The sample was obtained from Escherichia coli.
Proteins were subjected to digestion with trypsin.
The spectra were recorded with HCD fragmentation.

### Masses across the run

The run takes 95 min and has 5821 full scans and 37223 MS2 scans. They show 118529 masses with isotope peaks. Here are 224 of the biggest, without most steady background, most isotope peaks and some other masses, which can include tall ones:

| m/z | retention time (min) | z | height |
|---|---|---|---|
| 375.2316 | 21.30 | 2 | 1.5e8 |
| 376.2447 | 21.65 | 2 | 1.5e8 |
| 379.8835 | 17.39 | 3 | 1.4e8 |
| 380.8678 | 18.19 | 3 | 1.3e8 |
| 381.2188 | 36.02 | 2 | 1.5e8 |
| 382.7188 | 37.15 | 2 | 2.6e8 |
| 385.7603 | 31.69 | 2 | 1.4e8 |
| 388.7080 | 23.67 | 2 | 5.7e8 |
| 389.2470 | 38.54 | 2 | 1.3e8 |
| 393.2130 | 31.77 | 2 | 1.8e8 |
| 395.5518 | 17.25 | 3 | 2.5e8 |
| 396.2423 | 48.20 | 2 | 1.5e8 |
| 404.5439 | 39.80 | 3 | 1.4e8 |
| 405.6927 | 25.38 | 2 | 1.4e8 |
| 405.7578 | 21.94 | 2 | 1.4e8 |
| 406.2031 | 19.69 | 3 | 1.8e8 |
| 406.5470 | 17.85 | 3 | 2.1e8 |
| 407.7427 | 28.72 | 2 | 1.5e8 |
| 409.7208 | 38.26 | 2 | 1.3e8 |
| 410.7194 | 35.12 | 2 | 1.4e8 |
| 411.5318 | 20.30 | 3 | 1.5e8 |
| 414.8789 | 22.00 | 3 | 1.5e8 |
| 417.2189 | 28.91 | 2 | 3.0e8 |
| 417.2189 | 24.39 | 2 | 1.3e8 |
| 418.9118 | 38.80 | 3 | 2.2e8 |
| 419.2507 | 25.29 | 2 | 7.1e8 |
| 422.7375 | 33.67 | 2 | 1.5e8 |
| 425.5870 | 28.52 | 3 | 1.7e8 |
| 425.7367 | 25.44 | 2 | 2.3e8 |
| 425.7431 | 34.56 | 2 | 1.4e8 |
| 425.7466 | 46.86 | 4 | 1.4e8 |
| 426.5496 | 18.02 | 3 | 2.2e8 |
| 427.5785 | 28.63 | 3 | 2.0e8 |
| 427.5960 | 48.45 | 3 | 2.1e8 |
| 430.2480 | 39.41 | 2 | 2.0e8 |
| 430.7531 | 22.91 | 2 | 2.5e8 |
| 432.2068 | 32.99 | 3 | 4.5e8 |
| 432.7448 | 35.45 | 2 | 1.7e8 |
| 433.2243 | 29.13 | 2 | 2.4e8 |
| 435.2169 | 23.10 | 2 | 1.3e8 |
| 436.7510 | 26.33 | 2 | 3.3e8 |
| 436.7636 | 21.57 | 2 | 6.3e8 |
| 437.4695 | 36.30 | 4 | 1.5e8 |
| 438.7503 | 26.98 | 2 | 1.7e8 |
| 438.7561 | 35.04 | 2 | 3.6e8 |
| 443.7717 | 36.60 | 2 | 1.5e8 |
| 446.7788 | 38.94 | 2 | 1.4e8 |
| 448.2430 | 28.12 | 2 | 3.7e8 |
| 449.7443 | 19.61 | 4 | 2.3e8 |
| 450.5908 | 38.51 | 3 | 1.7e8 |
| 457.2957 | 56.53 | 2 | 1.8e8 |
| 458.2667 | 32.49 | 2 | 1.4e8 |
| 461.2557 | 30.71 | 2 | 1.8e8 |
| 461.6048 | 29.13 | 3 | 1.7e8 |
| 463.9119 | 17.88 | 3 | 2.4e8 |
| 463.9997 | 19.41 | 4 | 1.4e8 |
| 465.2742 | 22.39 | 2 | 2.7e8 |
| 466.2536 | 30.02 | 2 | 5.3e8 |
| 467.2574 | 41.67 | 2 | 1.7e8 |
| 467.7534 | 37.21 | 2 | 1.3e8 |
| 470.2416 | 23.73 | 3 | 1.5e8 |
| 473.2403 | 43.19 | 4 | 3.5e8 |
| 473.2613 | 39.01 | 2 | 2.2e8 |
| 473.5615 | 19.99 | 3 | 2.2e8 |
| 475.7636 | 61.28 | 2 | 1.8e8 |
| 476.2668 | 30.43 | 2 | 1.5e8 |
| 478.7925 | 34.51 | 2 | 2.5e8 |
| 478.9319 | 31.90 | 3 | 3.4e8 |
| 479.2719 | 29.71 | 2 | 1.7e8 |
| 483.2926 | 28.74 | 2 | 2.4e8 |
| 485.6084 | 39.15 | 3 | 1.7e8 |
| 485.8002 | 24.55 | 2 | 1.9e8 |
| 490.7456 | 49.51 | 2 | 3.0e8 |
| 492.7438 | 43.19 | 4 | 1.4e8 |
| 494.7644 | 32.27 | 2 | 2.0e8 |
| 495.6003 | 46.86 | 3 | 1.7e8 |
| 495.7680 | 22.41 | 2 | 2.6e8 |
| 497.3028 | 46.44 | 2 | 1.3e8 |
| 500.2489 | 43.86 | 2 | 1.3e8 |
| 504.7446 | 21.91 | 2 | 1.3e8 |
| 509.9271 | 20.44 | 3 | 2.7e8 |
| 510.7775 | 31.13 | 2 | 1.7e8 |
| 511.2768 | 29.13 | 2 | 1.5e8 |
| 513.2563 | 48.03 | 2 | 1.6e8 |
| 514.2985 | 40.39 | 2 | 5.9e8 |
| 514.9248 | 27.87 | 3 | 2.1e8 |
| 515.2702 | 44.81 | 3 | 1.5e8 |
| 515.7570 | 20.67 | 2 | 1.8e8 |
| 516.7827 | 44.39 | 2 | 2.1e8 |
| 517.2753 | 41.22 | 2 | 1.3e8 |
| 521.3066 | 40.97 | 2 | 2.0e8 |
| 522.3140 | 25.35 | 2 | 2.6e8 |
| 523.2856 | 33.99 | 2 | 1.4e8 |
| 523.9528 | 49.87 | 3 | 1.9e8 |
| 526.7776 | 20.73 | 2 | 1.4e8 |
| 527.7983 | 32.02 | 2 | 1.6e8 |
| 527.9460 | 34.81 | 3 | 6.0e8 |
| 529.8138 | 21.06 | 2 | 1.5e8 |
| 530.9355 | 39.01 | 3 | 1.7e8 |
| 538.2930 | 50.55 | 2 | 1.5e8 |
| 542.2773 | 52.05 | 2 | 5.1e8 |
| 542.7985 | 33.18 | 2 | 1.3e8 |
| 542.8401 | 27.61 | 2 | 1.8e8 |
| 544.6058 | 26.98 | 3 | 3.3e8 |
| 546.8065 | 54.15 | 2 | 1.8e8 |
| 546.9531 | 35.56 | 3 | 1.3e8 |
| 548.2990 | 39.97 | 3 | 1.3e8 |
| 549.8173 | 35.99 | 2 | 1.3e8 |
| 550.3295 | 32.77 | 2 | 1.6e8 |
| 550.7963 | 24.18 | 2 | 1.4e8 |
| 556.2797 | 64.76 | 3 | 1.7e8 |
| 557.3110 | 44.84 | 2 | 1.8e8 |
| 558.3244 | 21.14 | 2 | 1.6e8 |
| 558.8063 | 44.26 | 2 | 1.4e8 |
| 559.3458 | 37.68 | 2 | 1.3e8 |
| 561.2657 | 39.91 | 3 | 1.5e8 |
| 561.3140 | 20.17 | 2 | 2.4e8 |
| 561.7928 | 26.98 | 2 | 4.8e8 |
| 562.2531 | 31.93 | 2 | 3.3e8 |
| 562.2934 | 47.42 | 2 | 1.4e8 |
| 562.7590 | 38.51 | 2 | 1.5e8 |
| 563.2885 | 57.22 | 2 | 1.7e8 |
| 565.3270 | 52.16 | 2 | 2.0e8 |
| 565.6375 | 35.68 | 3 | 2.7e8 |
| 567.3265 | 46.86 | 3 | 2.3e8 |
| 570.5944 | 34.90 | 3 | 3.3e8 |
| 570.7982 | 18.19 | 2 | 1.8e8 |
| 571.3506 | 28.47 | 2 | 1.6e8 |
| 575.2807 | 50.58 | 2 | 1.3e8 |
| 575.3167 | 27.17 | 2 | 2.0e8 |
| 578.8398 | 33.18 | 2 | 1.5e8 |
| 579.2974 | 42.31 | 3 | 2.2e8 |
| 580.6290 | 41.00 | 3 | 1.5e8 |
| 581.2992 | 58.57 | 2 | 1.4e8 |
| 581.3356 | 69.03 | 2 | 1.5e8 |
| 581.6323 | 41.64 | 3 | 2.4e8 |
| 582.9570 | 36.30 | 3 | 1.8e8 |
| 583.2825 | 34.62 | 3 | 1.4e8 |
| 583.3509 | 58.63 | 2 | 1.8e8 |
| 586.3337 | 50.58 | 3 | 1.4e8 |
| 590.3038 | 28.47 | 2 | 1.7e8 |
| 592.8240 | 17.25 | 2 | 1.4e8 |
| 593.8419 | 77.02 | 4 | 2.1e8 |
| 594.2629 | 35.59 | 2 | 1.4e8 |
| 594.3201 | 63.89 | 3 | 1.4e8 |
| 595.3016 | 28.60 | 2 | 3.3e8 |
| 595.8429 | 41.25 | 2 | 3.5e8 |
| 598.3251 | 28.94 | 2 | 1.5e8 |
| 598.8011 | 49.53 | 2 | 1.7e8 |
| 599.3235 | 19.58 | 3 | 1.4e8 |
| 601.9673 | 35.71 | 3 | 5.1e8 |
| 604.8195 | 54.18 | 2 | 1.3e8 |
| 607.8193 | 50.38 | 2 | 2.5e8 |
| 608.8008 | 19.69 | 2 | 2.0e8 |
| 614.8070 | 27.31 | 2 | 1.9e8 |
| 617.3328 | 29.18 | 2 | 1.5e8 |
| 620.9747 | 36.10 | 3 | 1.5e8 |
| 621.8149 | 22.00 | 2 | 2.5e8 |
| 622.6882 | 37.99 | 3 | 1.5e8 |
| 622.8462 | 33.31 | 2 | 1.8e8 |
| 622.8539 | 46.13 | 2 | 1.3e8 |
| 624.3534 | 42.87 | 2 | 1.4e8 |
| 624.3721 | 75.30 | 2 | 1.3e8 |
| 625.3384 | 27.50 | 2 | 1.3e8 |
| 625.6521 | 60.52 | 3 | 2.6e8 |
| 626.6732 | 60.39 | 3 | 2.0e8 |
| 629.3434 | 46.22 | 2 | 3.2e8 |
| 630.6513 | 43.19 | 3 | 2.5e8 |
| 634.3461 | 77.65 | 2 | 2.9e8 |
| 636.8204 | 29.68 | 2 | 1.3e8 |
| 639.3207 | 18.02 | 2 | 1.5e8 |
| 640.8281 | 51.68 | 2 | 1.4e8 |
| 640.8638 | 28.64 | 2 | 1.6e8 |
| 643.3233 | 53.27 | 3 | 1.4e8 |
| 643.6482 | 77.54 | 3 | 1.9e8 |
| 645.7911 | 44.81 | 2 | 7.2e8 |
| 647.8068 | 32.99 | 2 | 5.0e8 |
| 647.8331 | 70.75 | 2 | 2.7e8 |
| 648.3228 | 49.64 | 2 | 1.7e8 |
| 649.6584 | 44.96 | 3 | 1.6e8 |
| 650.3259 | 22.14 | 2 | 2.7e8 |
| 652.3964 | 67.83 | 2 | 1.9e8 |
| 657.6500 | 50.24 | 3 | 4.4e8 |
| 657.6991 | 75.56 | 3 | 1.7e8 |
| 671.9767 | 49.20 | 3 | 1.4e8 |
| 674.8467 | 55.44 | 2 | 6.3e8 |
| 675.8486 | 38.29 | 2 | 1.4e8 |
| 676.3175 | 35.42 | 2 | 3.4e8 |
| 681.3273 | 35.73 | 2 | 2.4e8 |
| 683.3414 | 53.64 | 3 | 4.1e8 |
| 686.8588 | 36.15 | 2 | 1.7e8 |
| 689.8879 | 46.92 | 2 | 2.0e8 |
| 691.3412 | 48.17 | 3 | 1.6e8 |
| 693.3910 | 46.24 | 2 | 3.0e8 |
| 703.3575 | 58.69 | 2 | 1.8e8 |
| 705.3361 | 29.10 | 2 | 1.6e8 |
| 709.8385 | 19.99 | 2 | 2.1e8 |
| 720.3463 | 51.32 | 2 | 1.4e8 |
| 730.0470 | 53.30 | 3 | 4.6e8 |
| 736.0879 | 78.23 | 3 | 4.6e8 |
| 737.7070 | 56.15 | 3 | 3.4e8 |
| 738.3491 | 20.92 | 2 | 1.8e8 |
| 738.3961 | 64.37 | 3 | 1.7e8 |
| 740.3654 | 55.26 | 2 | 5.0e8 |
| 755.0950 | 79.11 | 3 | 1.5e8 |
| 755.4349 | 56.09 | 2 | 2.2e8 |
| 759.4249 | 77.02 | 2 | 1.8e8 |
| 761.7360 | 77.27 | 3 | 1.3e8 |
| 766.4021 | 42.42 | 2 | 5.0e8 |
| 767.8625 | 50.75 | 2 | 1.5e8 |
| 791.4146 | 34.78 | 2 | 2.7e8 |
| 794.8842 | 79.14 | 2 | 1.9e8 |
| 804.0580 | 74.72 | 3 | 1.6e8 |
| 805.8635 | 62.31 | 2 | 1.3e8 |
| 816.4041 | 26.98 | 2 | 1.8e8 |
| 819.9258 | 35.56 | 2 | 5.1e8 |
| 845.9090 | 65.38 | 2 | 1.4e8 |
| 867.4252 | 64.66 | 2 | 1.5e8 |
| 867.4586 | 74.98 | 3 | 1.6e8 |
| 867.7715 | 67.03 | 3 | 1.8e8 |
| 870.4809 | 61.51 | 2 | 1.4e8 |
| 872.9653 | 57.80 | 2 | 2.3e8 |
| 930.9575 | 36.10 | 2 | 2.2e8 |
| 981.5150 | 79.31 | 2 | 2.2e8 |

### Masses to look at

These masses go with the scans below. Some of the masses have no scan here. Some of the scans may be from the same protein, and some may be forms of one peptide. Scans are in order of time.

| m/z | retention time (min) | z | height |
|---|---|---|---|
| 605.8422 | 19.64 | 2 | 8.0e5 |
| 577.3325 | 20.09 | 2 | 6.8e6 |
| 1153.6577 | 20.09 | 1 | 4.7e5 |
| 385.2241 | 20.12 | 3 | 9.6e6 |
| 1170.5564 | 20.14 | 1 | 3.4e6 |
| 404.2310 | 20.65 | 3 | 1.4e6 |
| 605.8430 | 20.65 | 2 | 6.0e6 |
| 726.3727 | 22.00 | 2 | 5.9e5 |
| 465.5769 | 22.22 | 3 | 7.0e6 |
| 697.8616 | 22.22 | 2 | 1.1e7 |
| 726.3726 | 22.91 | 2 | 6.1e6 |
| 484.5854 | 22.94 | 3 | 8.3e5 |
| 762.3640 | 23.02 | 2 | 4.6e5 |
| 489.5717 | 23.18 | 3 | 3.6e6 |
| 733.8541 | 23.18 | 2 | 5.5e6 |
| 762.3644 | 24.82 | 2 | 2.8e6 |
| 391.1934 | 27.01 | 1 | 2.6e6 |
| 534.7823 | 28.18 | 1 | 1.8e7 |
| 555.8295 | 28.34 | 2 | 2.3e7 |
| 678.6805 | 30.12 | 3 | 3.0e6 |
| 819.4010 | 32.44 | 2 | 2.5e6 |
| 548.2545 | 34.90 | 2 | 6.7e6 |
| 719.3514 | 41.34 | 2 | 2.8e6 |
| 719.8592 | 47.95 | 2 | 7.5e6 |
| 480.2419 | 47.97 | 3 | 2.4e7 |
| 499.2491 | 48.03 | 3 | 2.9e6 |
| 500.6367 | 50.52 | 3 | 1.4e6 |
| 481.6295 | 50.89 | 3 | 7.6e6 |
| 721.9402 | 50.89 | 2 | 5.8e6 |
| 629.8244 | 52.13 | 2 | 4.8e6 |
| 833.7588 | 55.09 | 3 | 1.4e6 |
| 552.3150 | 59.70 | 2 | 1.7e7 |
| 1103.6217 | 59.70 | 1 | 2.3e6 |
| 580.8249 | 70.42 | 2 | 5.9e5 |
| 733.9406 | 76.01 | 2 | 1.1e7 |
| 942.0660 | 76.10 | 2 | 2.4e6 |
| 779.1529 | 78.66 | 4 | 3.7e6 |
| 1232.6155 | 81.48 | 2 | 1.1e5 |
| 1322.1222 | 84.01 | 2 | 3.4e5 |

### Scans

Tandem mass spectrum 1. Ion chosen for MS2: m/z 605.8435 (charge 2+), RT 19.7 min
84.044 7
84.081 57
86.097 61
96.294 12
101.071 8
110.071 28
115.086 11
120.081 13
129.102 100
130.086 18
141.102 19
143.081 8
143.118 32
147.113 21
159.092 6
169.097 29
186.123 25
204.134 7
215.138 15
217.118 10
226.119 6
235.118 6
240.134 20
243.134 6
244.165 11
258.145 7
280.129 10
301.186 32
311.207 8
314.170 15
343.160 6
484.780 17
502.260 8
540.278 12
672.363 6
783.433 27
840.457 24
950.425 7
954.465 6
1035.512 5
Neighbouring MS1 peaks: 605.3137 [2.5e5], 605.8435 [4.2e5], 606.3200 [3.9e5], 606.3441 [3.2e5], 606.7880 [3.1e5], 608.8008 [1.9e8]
Peptide candidates: unidentified

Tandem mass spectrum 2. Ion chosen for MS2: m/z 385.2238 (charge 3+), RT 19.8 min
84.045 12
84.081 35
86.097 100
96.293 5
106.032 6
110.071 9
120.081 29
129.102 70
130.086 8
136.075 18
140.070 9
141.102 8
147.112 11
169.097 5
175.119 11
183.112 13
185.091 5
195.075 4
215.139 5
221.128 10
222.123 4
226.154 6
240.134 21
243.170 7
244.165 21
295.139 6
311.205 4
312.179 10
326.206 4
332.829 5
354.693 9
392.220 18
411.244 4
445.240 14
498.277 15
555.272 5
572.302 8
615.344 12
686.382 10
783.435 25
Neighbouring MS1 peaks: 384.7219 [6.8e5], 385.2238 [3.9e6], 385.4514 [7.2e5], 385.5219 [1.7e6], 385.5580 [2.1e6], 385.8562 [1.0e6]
Peptide candidates:
* IEKPAGISNPK, high
Protein: Serine/threonine kinase YeaG (yeaG, P0ACY5)
Peak annotations: imm(L/I) at 86.10; y1-H2O+ at 129.10; imm(K-NH3) at 84.08; y8+ at 783.44; y2+ at 244.17; y8++ at 392.22; y4+ at 445.24; y6+ at 615.34; imm(E-H2O) at 84.05; y1+ at 147.11; y7+ at 686.38; y1-NH3+ at 130.09; y2-H2O+ at 226.15; a2+ at 215.14

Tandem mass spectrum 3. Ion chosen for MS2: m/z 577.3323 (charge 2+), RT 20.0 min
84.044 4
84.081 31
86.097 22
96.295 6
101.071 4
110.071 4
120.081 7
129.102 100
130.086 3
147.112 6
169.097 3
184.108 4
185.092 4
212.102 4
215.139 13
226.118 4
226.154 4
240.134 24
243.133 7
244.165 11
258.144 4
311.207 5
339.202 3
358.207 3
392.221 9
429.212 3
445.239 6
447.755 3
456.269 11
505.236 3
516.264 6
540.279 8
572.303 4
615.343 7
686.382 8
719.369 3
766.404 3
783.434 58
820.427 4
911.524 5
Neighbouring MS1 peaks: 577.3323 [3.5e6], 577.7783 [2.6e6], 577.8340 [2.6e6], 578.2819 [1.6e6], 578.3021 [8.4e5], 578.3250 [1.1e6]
Same neutral mass as scan 2, at another charge and at about the same time. Shared peaks include scan 2's y1+, y2+, y4+, y6+, y7+, y8+ and y8++.
Peptide candidates:
* IEKPAGISNPK, high
Protein: Serine/threonine kinase YeaG (yeaG, P0ACY5)
Peak annotations: y1-H2O+ at 129.10; y8+ at 783.43; imm(K-NH3) at 84.08; int. EK-H2O at 240.13; imm(L/I) at 86.10; a2+ at 215.14; y9++ at 456.27; y2+ at 244.17; y8++ at 392.22; y7+ at 686.38; int. PAGISN at 540.28; y6+ at 615.34; b2+ at 243.13; y4+ at 445.24; y1+ at 147.11; y9+ at 911.52; int. PAG at 226.12; int. NP-CO at 184.11; y2-H2O+ at 226.15; imm(E-H2O) at 84.04; int. NP at 212.10; int. EK at 258.14; int. PAGI at 339.20; y3+ at 358.21; y1-NH3+ at 130.09; int. PA at 169.10; y9-NH3++ at 447.76; y8-NH3+ at 766.40

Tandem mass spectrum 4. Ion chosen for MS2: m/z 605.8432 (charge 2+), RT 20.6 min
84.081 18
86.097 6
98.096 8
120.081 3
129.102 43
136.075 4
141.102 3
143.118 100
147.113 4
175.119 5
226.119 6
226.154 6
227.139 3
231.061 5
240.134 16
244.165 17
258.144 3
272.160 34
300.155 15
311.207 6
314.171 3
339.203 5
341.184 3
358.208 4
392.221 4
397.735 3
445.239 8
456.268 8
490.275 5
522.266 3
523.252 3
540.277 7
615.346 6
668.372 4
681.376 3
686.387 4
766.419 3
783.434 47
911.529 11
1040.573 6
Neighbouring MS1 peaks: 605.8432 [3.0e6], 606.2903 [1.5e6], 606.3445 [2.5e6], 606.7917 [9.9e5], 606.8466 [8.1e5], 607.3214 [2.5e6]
Against scan 3, this peptide measures about 57.02 Da heavier. The peaks in common include that scan's y3+, y4+, y6+, y7+, y8+, y8++, y9+ and y9++. Moved by the same mass: that scan's b2+ to 300.16.
Peptide candidates:
* [+57.0215]-IEKPAGISNPK, fairly high
Protein: Serine/threonine kinase YeaG (yeaG, P0ACY5)
Peak annotations: a1+ at 143.12; y8+ at 783.43; y1-H2O+ at 129.10; a2+ at 272.16; imm(K-NH3) at 84.08; y2+ at 244.17; int. EK-H2O at 240.13; b2+ at 300.16; y9+ at 911.53; y4+ at 445.24; y9++ at 456.27; int. PAGISN at 540.28; y6+ at 615.35; imm(L/I) at 86.10; y2-H2O+ at 226.15; y10+ at 1040.57; int. PAG at 226.12; int. PAGI at 339.20; y1+ at 147.11; y7+ at 686.39; y3+ at 358.21; y8++ at 392.22; y7-H2O+ at 668.37; y3-NH3+ at 341.18; y2-NH3+ at 227.14; int. EK at 258.14

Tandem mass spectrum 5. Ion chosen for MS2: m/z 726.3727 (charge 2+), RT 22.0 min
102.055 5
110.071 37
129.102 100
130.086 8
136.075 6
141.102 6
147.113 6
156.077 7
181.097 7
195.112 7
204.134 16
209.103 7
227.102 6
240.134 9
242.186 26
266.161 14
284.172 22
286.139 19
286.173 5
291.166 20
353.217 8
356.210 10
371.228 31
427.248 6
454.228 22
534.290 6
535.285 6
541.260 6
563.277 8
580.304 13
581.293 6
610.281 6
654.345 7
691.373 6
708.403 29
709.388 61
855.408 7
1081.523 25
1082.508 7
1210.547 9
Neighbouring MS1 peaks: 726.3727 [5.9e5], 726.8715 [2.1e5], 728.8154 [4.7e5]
Peptide candidates: no confident match

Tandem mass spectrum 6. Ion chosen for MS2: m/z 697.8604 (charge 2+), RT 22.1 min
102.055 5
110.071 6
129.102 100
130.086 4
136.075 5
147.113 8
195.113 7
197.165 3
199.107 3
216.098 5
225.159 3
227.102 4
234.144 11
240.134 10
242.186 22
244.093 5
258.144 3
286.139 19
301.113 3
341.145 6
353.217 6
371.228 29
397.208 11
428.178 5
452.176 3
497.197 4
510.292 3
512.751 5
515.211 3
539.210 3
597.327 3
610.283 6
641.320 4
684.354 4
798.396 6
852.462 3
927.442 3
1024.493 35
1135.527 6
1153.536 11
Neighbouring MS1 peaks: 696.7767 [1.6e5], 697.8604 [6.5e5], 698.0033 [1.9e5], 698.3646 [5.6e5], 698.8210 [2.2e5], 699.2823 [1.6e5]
Peptide candidates:
* LKEPENSSIYSK, high
Protein: Serine/threonine kinase YeaG (yeaG, P0ACY5)
Peak annotations: y1-H2O+ at 129.10; y9+ at 1024.49; b3+ at 371.23; b2+ at 242.19; y2+ at 234.14; y3+ at 397.21; y10+ at 1153.54; int. KE-H2O at 240.13; y1+ at 147.11; b7+ at 798.40; y10-H2O+ at 1135.53; int. PEN at 341.15; b3-H2O+ at 353.22; imm(Y) at 136.08; int. EN at 244.09; int. EN-CO at 216.10; y9++ at 512.75; int. PENS at 428.18; imm(E) at 102.06; int. EP at 227.10; y11++ at 641.32; y1-NH3+ at 130.09; y6+ at 684.35; y4+ at 510.29; y8+ at 927.44; b5+ at 597.33; int. KE at 258.14; int. EP-CO at 199.11; b2-NH3+ at 225.16; int. PENSS at 515.21

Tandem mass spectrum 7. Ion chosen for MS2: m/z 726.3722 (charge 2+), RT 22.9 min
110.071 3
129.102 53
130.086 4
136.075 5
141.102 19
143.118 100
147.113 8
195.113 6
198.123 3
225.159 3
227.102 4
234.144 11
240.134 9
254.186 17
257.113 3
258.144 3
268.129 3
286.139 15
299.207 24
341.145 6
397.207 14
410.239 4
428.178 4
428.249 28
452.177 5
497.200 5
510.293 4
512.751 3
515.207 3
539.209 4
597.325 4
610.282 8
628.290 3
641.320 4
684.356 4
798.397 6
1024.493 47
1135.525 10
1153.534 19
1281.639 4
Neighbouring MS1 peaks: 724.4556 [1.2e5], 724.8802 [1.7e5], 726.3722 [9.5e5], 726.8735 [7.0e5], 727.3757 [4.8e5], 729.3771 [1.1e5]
Relative to scan 6, this peptide measures about 57.02 Da heavier. The peaks in common include scan 6's y2+, y3+, y4+, y6+, y9+, y9++, y10+ and y11++. Moved by the same mass: scan 6's b2+ to 299.21, b3+ to 428.25.
Peptide candidates:
* [+57.0215]-LKEPENSSIYSK, fairly high
Protein: Serine/threonine kinase YeaG (yeaG, P0ACY5)
Peak annotations: a1+ at 143.12; y1-H2O+ at 129.10; y9+ at 1024.49; b3+ at 428.25; b2+ at 299.21; y10+ at 1153.53; y3+ at 397.21; y2+ at 234.14; y10-H2O+ at 1135.53; int. KE-H2O at 240.13; y1+ at 147.11; y7+ at 798.40; int. PEN at 341.15; imm(Y) at 136.08; int. PENS at 428.18; y4+ at 510.29; y11++ at 641.32; y5+ at 597.33; y1-NH3+ at 130.09; int. EP at 227.10; y6+ at 684.36; y11+ at 1281.64; b3-H2O+ at 410.24; int. PENSS at 515.21; y9++ at 512.75; int. PENSSI at 628.29; int. KE at 258.14

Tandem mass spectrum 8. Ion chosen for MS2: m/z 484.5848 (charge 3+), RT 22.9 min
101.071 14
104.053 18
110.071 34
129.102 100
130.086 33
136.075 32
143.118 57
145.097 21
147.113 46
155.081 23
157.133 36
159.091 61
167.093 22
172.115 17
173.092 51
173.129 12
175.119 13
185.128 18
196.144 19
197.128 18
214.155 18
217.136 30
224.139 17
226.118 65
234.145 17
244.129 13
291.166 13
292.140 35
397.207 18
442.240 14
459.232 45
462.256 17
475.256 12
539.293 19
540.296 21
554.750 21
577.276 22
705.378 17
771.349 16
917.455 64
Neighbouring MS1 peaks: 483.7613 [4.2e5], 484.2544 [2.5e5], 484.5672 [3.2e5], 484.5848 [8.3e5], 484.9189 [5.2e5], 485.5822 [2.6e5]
Peptide candidates:
* [+57.0215]-LKEPENSSIYSK, very low
Protein: Serine/threonine kinase YeaG (yeaG, P0ACY5), if the peptide is right
Peak annotations: y1-H2O+ at 129.10; a1+ at 143.12; y1+ at 147.11; y1-NH3+ at 130.09; imm(Y) at 136.08; y10++ at 577.28; y3+ at 397.21; y2+ at 234.15

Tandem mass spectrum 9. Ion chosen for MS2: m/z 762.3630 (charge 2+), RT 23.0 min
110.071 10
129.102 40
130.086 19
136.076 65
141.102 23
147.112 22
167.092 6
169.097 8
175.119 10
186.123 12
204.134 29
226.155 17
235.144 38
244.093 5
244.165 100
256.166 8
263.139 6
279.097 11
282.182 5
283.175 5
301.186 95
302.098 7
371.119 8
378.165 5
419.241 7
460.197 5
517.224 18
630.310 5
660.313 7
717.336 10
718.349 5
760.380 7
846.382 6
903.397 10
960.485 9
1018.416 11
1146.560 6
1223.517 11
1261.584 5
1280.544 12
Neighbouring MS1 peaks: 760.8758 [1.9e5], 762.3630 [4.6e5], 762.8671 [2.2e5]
Peptide candidates:
* VYDGESLK[+57.0215]DTDPK, very low
* VYDGESLKDTD[+57.0215]PK, very low
* VYDGESLKD[+57.0215]TDPK, very low
Protein: Serine/threonine kinase YeaG (yeaG, P0ACY5), if the peptide is right
Peak annotations (first sequence): y2+ at 244.17; imm(Y) at 136.08; y1-H2O+ at 129.10; a2+ at 235.14; y1+ at 147.11; y1-NH3+ at 130.09; int. K[+57.0215]DTD at 517.22; y2-H2O+ at 226.16; int. YD at 279.10; y6+ at 760.38; int. DGE at 302.10; y10+ at 1146.56; b2+ at 263.14; y11+ at 1261.58; b3+ at 378.17

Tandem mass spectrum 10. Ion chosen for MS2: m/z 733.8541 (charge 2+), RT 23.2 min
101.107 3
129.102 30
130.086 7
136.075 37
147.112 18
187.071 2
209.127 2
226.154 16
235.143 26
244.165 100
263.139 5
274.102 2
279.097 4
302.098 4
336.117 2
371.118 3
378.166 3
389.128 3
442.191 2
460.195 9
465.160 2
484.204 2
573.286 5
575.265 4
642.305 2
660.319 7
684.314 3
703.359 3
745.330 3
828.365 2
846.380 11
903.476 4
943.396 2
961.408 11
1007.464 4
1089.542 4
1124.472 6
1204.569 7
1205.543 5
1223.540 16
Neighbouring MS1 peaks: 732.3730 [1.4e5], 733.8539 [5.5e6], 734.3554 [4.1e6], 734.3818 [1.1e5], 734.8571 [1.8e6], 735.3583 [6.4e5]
Peptide candidates:
* VYDGESLKDTDPK, high
Protein: Serine/threonine kinase YeaG (yeaG, P0ACY5)
Peak annotations: y2+ at 244.17; imm(Y) at 136.08; y1-H2O+ at 129.10; a2+ at 235.14; y1+ at 147.11; b11+ at 1223.54; y2-H2O+ at 226.15; y11+ at 1204.57; y1-NH3+ at 130.09; b2+ at 263.14; int. DGE at 302.10; b9+ at 1007.46; y8+ at 903.48; y10+ at 1089.54; int. YD at 279.10; y5+ at 575.27; y6+ at 703.36; imm(K) at 101.11; int. DGES at 389.13; b3+ at 378.17; y12++ at 684.31; int. YDGE at 465.16; int. YDG at 336.12; int. GES at 274.10; int. GE at 187.07

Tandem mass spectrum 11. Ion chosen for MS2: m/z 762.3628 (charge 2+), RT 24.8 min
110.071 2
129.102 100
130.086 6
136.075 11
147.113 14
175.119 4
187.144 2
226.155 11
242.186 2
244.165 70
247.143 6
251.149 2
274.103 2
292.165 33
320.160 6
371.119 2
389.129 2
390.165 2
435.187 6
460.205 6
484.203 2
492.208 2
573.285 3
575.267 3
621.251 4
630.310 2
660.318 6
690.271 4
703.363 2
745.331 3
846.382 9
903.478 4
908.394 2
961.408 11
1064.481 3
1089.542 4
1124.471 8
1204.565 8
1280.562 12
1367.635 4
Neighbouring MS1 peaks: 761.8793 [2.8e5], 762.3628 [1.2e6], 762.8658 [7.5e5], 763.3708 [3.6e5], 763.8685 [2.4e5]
Against scan 10, this peptide measures about 57.02 Da heavier. The peaks in common include scan 10's y1+, y2+, y5+, y6+, y8+, y10+ and y11+. Moved by the same mass: scan 10's b2+ to 320.16, b3+ to 435.19, b9+ to 1064.48, b11+ to 1280.56.
Peptide candidates:
* [+57.0215]-VYDGESLKDTDPK, fairly high
Protein: Serine/threonine kinase YeaG (yeaG, P0ACY5)
Peak annotations: a1+ at 129.10; y2+ at 244.17; a2+ at 292.17; y1+ at 147.11; b11+ at 1280.56; y2-H2O+ at 226.16; imm(Y) at 136.08; y11+ at 1204.57; b2+ at 320.16; b3+ at 435.19; y1-NH3+ at 130.09; int. KDTD at 460.21; y10+ at 1089.54; b6-H2O+ at 690.27; y8+ at 903.48; b5+ at 621.25; y12+ at 1367.64; y5+ at 575.27; b9+ at 1064.48; y6+ at 703.36; int. DGES at 389.13; b4+ at 492.21; int. LK at 242.19; int. GES at 274.10

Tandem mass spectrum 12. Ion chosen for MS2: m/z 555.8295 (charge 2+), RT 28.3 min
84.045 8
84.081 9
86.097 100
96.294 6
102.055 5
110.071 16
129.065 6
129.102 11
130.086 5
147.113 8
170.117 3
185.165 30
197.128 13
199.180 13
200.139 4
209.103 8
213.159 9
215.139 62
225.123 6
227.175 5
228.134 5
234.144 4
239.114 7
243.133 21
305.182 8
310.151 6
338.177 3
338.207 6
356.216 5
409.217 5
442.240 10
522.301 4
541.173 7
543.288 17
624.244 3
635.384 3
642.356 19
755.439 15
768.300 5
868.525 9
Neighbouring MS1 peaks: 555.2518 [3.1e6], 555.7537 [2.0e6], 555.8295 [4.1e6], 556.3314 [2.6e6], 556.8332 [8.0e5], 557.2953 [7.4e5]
Peptide candidates:
* EILLVTHASK, high
Protein: UTP--glucose-1-phosphate uridylyltransferase (galF, P0AAB7)
Peak annotations: imm(L/I) at 86.10; a2+ at 215.14; int. LV-CO at 185.17; b2+ at 243.13; y6+ at 642.36; y5+ at 543.29; imm(H) at 110.07; y7+ at 755.44; int. IL-CO at 199.18; y1-H2O+ at 129.10; y4+ at 442.24; imm(K-NH3) at 84.08; int. LV at 213.16; y8+ at 868.53; imm(E-H2O) at 84.05; y3+ at 305.18; y1+ at 147.11; int. HA at 209.10; int. TH at 239.11; b3-H2O+ at 338.21; int. THA at 310.15; b2-H2O+ at 225.12; y1-NH3+ at 130.09; int. IL at 227.18; int. VTHA at 409.22; a1+ at 102.06; b3+ at 356.22; y2+ at 234.14

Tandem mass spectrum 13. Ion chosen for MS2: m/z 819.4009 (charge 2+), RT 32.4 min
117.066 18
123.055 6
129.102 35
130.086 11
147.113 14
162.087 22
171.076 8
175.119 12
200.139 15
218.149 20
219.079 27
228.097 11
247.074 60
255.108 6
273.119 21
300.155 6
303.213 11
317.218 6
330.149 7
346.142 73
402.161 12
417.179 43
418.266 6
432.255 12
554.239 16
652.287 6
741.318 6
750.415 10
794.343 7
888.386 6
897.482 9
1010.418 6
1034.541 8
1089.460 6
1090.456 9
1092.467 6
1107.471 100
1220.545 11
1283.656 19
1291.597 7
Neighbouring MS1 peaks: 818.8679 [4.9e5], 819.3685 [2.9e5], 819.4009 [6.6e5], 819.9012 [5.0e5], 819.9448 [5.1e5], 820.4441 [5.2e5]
Peptide candidates:
* [+57.0215]-SQETTHFGFQTVAK, medium
Protein: Ubiquinone/menaquinone biosynthesis C-methyltransferase UbiE (ubiE, P0A888), if the peptide is right
Peak annotations: y1-H2O+ at 129.10; b2+ at 273.12; y2+ at 218.15; a1+ at 117.07; y2-H2O+ at 200.14; y1+ at 147.11; b3+ at 402.16; b10+ at 1220.55; y1-NH3+ at 130.09; y7+ at 750.42; y8+ at 897.48; y9+ at 1034.54; y3+ at 317.22; y4+ at 418.27; b6+ at 741.32; b2-H2O+ at 255.11; b9+ at 1092.47; b11-H2O++ at 652.29; b7+ at 888.39

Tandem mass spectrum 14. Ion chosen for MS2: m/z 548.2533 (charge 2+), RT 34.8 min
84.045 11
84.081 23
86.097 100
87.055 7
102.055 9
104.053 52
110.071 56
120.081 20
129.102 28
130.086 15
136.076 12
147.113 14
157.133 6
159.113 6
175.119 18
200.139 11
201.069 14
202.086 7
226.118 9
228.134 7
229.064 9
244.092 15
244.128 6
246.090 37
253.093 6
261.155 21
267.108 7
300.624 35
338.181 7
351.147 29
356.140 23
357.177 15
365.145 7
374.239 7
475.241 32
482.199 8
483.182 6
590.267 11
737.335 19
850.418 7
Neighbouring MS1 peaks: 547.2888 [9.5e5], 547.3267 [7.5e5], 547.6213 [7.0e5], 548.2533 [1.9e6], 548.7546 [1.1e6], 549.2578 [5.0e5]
Peptide candidates:
* MNIFDHYR, high
Protein: Serine/threonine kinase YeaG (yeaG, P0ACY5)
Peak annotations: imm(L/I) at 86.10; imm(H) at 110.07; imm(M) at 104.05; b2+ at 246.09; y3+ at 475.24; imm(F) at 120.08; y5+ at 737.34; y1+ at 175.12; imm(Y) at 136.08; int. NI-CO at 200.14; y4+ at 590.27; b2-NH3+ at 229.06; int. NI at 228.13; imm(N) at 87.06; y2+ at 338.18; y6+ at 850.42; int. DH at 253.09

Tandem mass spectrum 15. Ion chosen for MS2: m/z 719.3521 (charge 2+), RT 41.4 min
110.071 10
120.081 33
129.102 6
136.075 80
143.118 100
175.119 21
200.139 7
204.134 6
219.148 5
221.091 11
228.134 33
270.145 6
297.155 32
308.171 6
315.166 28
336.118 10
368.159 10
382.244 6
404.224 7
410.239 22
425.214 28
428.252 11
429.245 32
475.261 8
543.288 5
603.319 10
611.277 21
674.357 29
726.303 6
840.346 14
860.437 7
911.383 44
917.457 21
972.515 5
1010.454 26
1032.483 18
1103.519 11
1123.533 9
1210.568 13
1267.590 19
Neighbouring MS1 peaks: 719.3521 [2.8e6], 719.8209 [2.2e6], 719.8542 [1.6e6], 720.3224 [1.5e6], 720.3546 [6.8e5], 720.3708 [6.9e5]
Peptide candidates:
* [+57.0215]-IGSLVANDADSYR, fairly high
Protein: Ubiquinone/menaquinone biosynthesis C-methyltransferase UbiE (ubiE, P0A888)
Peak annotations: a1+ at 143.12; imm(Y) at 136.08; y8+ at 911.38; b2+ at 228.13; b3-H2O+ at 297.16; b3+ at 315.17; y3+ at 425.21; y9+ at 1010.45; b4-H2O+ at 410.24; y1+ at 175.12; y5+ at 611.28; y12+ at 1267.59; y7+ at 840.35; y11+ at 1210.57; b4+ at 428.25; y10+ at 1123.53; a2+ at 200.14; y6+ at 726.30

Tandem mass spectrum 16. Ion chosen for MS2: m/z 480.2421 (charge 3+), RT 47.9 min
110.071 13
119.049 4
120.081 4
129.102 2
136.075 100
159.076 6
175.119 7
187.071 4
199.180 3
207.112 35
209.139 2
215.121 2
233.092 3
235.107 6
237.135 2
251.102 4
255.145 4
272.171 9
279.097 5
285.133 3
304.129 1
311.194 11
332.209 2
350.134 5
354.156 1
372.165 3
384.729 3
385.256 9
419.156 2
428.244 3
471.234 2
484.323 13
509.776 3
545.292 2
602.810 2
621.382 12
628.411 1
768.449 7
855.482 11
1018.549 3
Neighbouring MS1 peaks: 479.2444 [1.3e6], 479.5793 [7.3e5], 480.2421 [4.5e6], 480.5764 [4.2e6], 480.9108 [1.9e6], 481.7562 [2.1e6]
Peptide candidates:
* AYDAYSFHVLPR, high
Protein: Ubiquinone/menaquinone biosynthesis C-methyltransferase UbiE (ubiE, P0A888)
Peak annotations: imm(Y) at 136.08; a2+ at 207.11; y4+ at 484.32; imm(H) at 110.07; y5+ at 621.38; y7+ at 855.48; y5++ at 311.19; y2+ at 272.17; y3+ at 385.26; y1+ at 175.12; y6+ at 768.45; b2+ at 235.11; int. DA-CO at 159.08; b3+ at 350.13; int. YD at 279.10; y2-NH3+ at 255.15; imm(F) at 120.08; int. YS at 251.10; int. DA at 187.07; int. SFH at 372.17; y8++ at 509.78; y7++ at 428.24; int. FH at 285.13; y8+ at 1018.55; y6++ at 384.73; int. YS-H2O at 233.09; int. HV at 237.14; int. SFHV at 471.23; int. HV-CO at 209.14; y10++ at 602.81; y9++ at 545.29; int. SFH-H2O at 354.16

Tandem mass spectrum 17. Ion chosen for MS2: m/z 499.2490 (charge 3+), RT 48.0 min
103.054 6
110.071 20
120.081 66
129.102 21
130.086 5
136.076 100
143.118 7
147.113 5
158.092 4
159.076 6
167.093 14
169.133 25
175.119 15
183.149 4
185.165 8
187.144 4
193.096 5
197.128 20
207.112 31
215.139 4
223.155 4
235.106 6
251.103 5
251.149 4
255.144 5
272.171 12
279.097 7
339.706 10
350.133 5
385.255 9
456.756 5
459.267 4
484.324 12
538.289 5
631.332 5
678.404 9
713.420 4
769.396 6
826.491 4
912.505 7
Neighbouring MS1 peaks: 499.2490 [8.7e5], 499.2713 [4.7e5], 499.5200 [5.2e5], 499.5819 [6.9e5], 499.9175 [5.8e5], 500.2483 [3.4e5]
Compared with scan 16, this peptide measures about 57.02 Da heavier. Recurring here: scan 16's b2+, b3+, y1+, y2+, y3+ and y4+. Moved by the same mass, divided by the ion's charge: that scan's y5+ to 678.40, y5++ to 339.71, y7+ to 912.51, y7++ to 456.76, y8++ to 538.29.
Peptide candidates:
* AYDAYSFH[+57.0215]VLPR, fairly high
Protein: Ubiquinone/menaquinone biosynthesis C-methyltransferase UbiE (ubiE, P0A888)
Peak annotations: imm(Y) at 136.08; imm(F) at 120.08; a2+ at 207.11; imm(H) at 110.07; y1+ at 175.12; y4+ at 484.32; y2+ at 272.17; y5++ at 339.71; y5+ at 678.40; y3+ at 385.26; y7+ at 912.51; int. YD at 279.10; b2+ at 235.11; y2-NH3+ at 255.14; int. YS at 251.10; y8++ at 538.29; y7++ at 456.76; b3+ at 350.13; y1-NH3+ at 158.09

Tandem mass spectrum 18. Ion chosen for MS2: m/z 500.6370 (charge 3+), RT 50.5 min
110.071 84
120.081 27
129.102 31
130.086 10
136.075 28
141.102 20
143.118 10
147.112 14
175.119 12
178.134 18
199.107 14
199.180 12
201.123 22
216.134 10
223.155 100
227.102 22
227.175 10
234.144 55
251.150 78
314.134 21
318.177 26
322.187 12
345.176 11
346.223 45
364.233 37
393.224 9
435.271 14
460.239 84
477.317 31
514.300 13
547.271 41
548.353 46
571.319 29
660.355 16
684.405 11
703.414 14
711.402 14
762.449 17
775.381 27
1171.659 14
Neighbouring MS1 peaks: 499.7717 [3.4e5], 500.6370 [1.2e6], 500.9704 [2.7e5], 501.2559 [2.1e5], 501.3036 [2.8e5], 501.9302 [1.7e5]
Peptide candidates: unassigned

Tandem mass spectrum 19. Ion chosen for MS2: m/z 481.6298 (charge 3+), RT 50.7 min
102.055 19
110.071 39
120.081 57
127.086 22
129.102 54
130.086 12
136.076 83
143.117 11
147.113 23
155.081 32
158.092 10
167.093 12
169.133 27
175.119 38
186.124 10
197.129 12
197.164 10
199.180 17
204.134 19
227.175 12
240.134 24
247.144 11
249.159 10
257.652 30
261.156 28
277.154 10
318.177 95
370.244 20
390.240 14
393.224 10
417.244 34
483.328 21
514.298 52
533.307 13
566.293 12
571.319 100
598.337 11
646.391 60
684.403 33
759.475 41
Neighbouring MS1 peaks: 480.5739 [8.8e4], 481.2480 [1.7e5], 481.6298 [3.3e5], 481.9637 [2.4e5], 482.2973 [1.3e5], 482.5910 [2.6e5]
Peptide candidates:
* KQILYLLGPVGGGK, high
Protein: Serine/threonine kinase YeaG (yeaG, P0ACY5)
Peak annotations: y7+ at 571.32; y4+ at 318.18; imm(Y) at 136.08; b5+ at 646.39; b2-H2O++ at 120.08; y1-H2O+ at 129.10; y6+ at 514.30; b6+ at 759.48; y5+ at 417.24; y8+ at 684.40; int. GP at 155.08; y6++ at 257.65; y3+ at 261.16; int. PV-CO at 169.13; b2-NH3+ at 240.13; y1+ at 147.11; int. GP-CO at 127.09; b4+ at 483.33; b3+ at 370.24; y2+ at 204.13; int. IL-CO at 199.18; int. ILY at 390.24; int. PV at 197.13; y1-NH3+ at 130.09; int. IL at 227.18; y2-H2O+ at 186.12; int. LY-CO at 249.16; int. LY at 277.15

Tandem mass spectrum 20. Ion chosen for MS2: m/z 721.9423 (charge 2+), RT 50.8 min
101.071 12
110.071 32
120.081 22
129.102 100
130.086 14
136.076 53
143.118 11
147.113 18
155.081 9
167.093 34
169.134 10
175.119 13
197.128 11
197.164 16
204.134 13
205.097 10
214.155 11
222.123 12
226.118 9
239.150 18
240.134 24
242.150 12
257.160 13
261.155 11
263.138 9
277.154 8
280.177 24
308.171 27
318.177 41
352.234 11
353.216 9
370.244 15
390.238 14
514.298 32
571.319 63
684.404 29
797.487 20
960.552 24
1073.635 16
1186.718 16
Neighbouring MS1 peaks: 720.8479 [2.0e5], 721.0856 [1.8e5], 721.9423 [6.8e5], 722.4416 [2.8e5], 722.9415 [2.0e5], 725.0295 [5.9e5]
The same neutral mass as scan 19, at another charge and at about the same time. The peaks in common include scan 19's b3+, y1+, y2+, y3+, y4+, y6+, y7+ and y8+.
Peptide candidates:
* KQILYLLGPVGGGK, high
Protein: Serine/threonine kinase YeaG (yeaG, P0ACY5)
Peak annotations: y1-H2O+ at 129.10; y7+ at 571.32; imm(Y) at 136.08; y4+ at 318.18; y6+ at 514.30; y8+ at 684.40; b2-NH3+ at 240.13; y10+ at 960.55; y9+ at 797.49; b2-H2O+ at 239.15; y1+ at 147.11; y11+ at 1073.64; y12+ at 1186.72; b3+ at 370.24; int. ILY at 390.24; y1-NH3+ at 130.09; b2+ at 257.16; y2+ at 204.13; imm(Q) at 101.07; int. QI at 242.15; b3-H2O+ at 352.23; y3+ at 261.16; int. PV at 197.13; int. QI-CO at 214.16; int. PV-CO at 169.13; int. GP at 155.08; b3-NH3+ at 353.22; int. LY at 277.15

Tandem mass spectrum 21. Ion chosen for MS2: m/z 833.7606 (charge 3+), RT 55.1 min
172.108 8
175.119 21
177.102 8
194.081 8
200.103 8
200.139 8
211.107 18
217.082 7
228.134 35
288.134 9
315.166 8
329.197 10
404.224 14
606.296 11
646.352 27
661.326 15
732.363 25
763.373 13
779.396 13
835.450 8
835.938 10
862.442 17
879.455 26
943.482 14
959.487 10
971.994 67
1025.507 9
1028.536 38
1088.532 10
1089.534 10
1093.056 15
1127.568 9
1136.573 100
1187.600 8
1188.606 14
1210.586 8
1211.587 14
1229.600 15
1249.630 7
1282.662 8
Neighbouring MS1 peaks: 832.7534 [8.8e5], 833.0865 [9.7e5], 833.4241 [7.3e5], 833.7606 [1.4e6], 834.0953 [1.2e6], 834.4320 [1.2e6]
Peptide candidates:
* VQSELGQSLATRPELEDIEASAR, high
Protein: Magnesium transport protein CorA (corA, P0ABI6)
Peak annotations: y21++ at 1136.57; y18++ at 971.99; y19++ at 1028.54; b2+ at 228.13; y6+ at 646.35; y16++ at 879.46; y1+ at 175.12; b2-NH3+ at 211.11; y11+ at 1229.60; y20++ at 1093.06; y11-H2O+ at 1211.59; y4+ at 404.22; y17++ at 943.48; y14++ at 779.40; y11-H2O++ at 606.30; y15++ at 835.94; b21++ at 1127.57; b3+ at 315.17; a2+ at 200.14; int. SE at 217.08

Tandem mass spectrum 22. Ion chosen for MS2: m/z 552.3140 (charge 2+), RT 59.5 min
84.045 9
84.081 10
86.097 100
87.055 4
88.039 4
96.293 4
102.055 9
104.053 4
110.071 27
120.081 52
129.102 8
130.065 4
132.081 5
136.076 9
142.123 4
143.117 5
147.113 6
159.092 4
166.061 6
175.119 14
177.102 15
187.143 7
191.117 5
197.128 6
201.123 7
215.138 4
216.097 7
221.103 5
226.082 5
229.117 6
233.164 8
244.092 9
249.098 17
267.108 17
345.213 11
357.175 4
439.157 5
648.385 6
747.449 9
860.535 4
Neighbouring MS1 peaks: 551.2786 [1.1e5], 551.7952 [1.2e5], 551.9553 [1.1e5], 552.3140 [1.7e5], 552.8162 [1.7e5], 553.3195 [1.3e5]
Peptide candidates:
* NEIVNFVLR, high
Protein: Serine/threonine kinase YeaG (yeaG, P0ACY5)
Peak annotations: imm(L/I) at 86.10; imm(F) at 120.08; y1+ at 175.12; b2+ at 244.09; imm(E) at 102.06; y6+ at 747.45; imm(E-H2O) at 84.05; a2+ at 216.10; y5+ at 648.39; b2-H2O+ at 226.08; a1+ at 87.06; y7+ at 860.54; b3+ at 357.18

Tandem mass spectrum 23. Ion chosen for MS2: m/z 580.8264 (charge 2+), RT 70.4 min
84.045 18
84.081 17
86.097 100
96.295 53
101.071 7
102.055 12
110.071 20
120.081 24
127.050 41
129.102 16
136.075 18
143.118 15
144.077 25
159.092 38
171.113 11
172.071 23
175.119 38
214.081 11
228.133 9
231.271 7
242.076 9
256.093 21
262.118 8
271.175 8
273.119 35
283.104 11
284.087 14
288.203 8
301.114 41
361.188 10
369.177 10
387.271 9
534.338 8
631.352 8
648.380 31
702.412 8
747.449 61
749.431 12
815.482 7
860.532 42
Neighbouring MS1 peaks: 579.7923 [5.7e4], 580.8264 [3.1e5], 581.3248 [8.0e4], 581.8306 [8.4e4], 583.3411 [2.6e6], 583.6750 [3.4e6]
Relative to scan 22, this peptide measures about 57.02 Da heavier. Recurring here: scan 22's y1+, y5+, y6+ and y7+. Moved by the same mass: scan 22's b2+ to 301.11.
Peptide candidates:
* [+57.0215]-NEIVNFVLR, fairly high
Protein: Serine/threonine kinase YeaG (yeaG, P0ACY5)
Peak annotations: imm(L/I) at 86.10; y6+ at 747.45; y7+ at 860.53; b2+ at 301.11; y1+ at 175.12; a2+ at 273.12; y5+ at 648.38; a1+ at 144.08; imm(F) at 120.08; b1+ at 172.07; imm(E-H2O) at 84.05; b2-NH3+ at 284.09; imm(E) at 102.06; b2-H2O+ at 283.10; int. VNF at 361.19; y3+ at 387.27; y2-NH3+ at 271.18; y2+ at 288.20; y4+ at 534.34; y5-NH3+ at 631.35; int. NF at 262.12

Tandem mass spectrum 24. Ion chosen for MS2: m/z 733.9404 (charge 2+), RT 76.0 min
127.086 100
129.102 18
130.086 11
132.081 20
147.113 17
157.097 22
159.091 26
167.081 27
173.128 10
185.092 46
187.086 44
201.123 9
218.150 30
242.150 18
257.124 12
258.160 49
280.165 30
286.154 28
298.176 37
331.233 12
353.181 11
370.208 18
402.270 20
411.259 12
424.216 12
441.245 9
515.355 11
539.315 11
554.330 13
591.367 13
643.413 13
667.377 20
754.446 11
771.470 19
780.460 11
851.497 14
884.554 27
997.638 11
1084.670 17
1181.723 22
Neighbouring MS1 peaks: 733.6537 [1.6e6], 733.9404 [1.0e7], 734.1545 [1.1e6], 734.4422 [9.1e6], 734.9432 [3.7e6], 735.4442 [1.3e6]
Peptide candidates:
* VWPSILQQIAIAK, high
Protein: Serine/threonine kinase YeaG (yeaG, P0ACY5)
Peak annotations: a2+ at 258.16; int. PS at 185.09; int. PSI at 298.18; int. PSI-H2O at 280.17; y2+ at 218.15; b2+ at 286.15; int. PS-H2O at 167.08; y8+ at 884.55; imm(W) at 159.09; y11+ at 1181.72; int. PS-CO at 157.10; int. PSILQQ at 667.38; y4+ at 402.27; y7+ at 771.47; int. LQQ at 370.21; int. LQ at 242.15; y1-H2O+ at 129.10; y10+ at 1084.67; y1+ at 147.11; y11++ at 591.37; y6+ at 643.41; int. QQ at 257.12; y3+ at 331.23; int. PSIL at 411.26; y7-NH3+ at 754.45; y5+ at 515.36; int. PSILQ at 539.32; y9+ at 997.64; y1-NH3+ at 130.09; y2-NH3+ at 201.12; int. QQIA at 441.25

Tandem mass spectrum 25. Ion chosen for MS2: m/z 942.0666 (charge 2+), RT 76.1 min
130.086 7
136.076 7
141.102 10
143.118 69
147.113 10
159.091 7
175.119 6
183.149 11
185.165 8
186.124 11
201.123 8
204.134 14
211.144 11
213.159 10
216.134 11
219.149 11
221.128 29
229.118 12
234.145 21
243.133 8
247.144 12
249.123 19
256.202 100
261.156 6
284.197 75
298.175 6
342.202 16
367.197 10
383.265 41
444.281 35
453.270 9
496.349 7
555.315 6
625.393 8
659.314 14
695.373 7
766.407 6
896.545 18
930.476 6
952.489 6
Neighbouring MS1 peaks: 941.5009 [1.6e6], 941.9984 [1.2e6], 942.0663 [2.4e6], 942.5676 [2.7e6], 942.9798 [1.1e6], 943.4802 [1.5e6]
Peptide candidates:
* [+57.0215]-LLVLEFSKPIIEPLSK, medium
Protein: Ubiquinone/menaquinone biosynthesis C-methyltransferase UbiE (ubiE, P0A888), if the peptide is right
Peak annotations: a2+ at 256.20; b2+ at 284.20; a1+ at 143.12; b3+ at 383.27; y4+ at 444.28; y2+ at 234.15; y8+ at 896.55; int. VLE at 342.20; y2-H2O+ at 216.13; int. PI-CO at 183.15; int. PI at 211.14; y1+ at 147.11; int. LV at 213.16; int. PIIE at 453.27; int. LE at 243.13; int. LS at 201.12; b5+ at 625.39; int. LV-CO at 185.17; b4+ at 496.35; y1-NH3+ at 130.09; y5-H2O+ at 555.32; int. PLS at 298.18

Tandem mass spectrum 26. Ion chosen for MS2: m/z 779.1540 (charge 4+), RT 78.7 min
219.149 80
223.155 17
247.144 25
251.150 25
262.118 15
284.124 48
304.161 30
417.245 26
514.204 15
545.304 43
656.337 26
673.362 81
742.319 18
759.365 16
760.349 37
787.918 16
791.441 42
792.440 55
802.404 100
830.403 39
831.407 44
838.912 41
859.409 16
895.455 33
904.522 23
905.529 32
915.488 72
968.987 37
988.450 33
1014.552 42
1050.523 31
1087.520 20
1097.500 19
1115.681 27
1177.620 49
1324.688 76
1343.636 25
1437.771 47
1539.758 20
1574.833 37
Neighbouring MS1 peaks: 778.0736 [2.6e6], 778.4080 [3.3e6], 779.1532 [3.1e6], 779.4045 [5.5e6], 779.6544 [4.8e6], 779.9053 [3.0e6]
Peptide candidates:
* VFNFDHVEVAANPVHLFYVLEQQIER, high
Protein: Serine/threonine kinase YeaG (yeaG, P0ACY5)
Peak annotations: y6+ at 802.40; y5+ at 673.36; a2+ at 219.15; y10+ at 1324.69; y7+ at 915.49; y9+ at 1177.62; y11+ at 1437.77; y4+ at 545.30; y8+ at 1014.55; b15++ at 838.91; b15-NH3++ at 830.40; y12+ at 1574.83; b17++ at 968.99; b8+ at 988.45; b16++ at 895.46; b18++ at 1050.52; y2+ at 304.16; y5-NH3+ at 656.34; y3+ at 417.25; int. HL at 251.15; b2+ at 247.14; b12+ at 1343.64; b9+ at 1087.52; b14+ at 1539.76; int. HL-CO at 223.16; b7+ at 859.41; y12++ at 787.92; int. FN at 262.12; int. NFDH at 514.20

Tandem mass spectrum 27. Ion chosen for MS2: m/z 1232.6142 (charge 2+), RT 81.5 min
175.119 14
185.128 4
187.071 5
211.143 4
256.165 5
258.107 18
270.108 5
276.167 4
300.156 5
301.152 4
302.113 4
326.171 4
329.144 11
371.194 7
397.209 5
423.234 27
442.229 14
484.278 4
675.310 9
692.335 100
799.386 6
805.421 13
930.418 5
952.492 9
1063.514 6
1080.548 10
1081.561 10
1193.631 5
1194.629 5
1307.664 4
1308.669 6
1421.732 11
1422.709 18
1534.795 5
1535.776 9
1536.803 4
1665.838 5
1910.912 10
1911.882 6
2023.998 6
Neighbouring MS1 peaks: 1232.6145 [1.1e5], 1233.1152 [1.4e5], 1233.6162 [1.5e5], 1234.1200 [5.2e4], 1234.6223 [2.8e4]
Peptide candidates:
* ADAALLDEMINNIQFIPGDFTR, high
Protein: ECA polysaccharide chain length modulation protein (wzzE, P0AG01)
Peak annotations: y6+ at 692.34; y3+ at 423.23; b3+ at 258.11; y1+ at 175.12; b5+ at 442.23; y7+ at 805.42; b4+ at 329.14; y12+ at 1421.73; y9+ at 1080.55; y8+ at 952.49; y6-NH3+ at 675.31; int. DAAL at 371.19; y11+ 13C at 1308.67; b19-H2O+ at 2024.00; b8+ at 799.39; y9-NH3+ at 1063.51; y10+ 13C at 1194.63; b2+ at 187.07; y10+ at 1193.63; y13+ at 1534.80; int. PGD at 270.11; b9+ at 930.42; int. AAL at 256.17; y14+ at 1665.84; a4+ at 301.15; y11+ at 1307.66; y2+ at 276.17; int. IP at 211.14; int. AL at 185.13

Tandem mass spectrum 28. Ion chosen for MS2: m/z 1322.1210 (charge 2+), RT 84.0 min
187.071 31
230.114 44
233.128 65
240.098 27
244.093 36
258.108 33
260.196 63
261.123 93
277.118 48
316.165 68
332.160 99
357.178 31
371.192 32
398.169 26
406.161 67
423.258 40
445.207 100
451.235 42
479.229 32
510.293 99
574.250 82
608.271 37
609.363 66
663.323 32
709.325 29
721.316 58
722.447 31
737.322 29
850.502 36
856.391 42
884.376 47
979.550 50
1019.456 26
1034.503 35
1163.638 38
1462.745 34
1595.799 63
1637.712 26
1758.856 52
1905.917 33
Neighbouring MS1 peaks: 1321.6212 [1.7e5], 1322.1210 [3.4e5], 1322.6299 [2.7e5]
Peptide candidates:
* YPAFEEFYGMEDAIEQIVSYLK isolated at M+1, high
Protein: Serine/threonine kinase YeaG (yeaG, P0ACY5)
Peak annotations: int. PAFE at 445.21; y4+ at 510.29; b3+ at 332.16; b2+ at 261.12; int. PAFEE at 574.25; int. PAF at 316.17; int. FEE at 406.16; y5+ at 609.36; a2+ at 233.13; y2+ at 260.20; y14+ at 1595.80; int. PAFEEF at 721.32; y15+ at 1758.86; y8+ at 979.55; int. FE at 277.12; b7+ at 884.38; int. EQ-CO at 230.11; a7+ at 856.39; a4+ at 451.24; y3+ at 423.26; b5+ at 608.27; y7+ at 850.50; int. EQ at 258.11; y16+ at 1905.92; int. IEQ at 371.19; b4+ at 479.23; y6+ at 722.45; int. DA at 187.07; b6+ at 737.32; int. EQ-H2O at 240.10

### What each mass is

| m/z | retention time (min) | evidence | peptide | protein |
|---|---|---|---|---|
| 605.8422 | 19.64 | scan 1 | unlabelled | - |
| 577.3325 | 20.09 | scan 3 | IEKPAGISNPK | yeaG |
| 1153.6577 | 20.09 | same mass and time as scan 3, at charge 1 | IEKPAGISNPK | yeaG |
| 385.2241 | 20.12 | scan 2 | IEKPAGISNPK | yeaG |
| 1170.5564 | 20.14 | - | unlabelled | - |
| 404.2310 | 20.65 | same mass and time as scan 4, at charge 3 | [+57.0215]-IEKPAGISNPK | yeaG |
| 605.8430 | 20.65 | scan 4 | [+57.0215]-IEKPAGISNPK | yeaG |
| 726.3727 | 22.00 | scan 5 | unlabelled | - |
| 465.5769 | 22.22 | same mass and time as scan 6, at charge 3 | LKEPENSSIYSK | yeaG |
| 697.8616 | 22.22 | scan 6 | LKEPENSSIYSK | yeaG |
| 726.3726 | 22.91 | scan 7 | [+57.0215]-LKEPENSSIYSK | yeaG |
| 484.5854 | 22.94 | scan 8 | [+57.0215]-LKEPENSSIYSK (only a guess) | yeaG, if the peptide is right |
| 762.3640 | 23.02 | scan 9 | VYDGESLK[+57.0215]DTDPK (only a guess) | yeaG, if the peptide is right |
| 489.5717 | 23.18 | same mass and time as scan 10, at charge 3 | VYDGESLKDTDPK | yeaG |
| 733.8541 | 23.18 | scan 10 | VYDGESLKDTDPK | yeaG |
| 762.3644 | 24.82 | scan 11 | [+57.0215]-VYDGESLKDTDPK | yeaG |
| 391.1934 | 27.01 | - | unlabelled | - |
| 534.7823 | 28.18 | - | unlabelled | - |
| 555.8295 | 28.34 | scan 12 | EILLVTHASK | galF |
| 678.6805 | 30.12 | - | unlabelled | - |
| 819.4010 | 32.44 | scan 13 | [+57.0215]-SQETTHFGFQTVAK (uncertain) | ubiE, if the peptide is right |
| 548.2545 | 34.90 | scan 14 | MNIFDHYR | yeaG |
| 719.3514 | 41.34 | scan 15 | [+57.0215]-IGSLVANDADSYR | ubiE |
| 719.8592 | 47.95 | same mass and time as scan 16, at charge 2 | AYDAYSFHVLPR | ubiE |
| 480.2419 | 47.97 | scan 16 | AYDAYSFHVLPR | ubiE |
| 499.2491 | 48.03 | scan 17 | AYDAYSFH[+57.0215]VLPR | ubiE |
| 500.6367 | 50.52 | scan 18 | unlabelled | - |
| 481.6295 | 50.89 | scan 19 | KQILYLLGPVGGGK | yeaG |
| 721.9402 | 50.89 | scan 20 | KQILYLLGPVGGGK | yeaG |
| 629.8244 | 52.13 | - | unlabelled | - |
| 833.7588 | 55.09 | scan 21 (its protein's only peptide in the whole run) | VQSELGQSLATRPELEDIEASAR | corA (rests on one peptide) |
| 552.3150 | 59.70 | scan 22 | NEIVNFVLR | yeaG |
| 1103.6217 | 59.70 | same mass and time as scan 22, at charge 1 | NEIVNFVLR | yeaG |
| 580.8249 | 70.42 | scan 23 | [+57.0215]-NEIVNFVLR | yeaG |
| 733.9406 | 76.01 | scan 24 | VWPSILQQIAIAK | yeaG |
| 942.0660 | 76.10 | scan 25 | [+57.0215]-LLVLEFSKPIIEPLSK (uncertain) | ubiE, if the peptide is right |
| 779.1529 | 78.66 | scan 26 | VFNFDHVEVAANPVHLFYVLEQQIER | yeaG |
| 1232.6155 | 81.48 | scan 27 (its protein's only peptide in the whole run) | ADAALLDEMINNIQFIPGDFTR | wzzE (rests on one peptide) |
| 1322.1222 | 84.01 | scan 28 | YPAFEEFYGMEDAIEQIVSYLK isolated at M+1 | yeaG |

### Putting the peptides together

- Scans 2, 3, 4, 6, 7, 10, 11, 14, 19, 20, 22, 23, 24, 26 and 28: 9 peptides of Serine/threonine kinase YeaG (yeaG, P0ACY5). These scans cover residues 1-8, 72-93, 103-116, 199-211, 373-384, 387-399, 431-456, 540-550 and 554-562 of its 644 residues. Scans 8 and 9 may belong here too.
- Scans 15, 16 and 17: 2 peptides of Ubiquinone/menaquinone biosynthesis C-methyltransferase UbiE (ubiE, P0A888). These scans cover residues 182-206 of its 251 residues. Scans 13 and 25 may belong here too.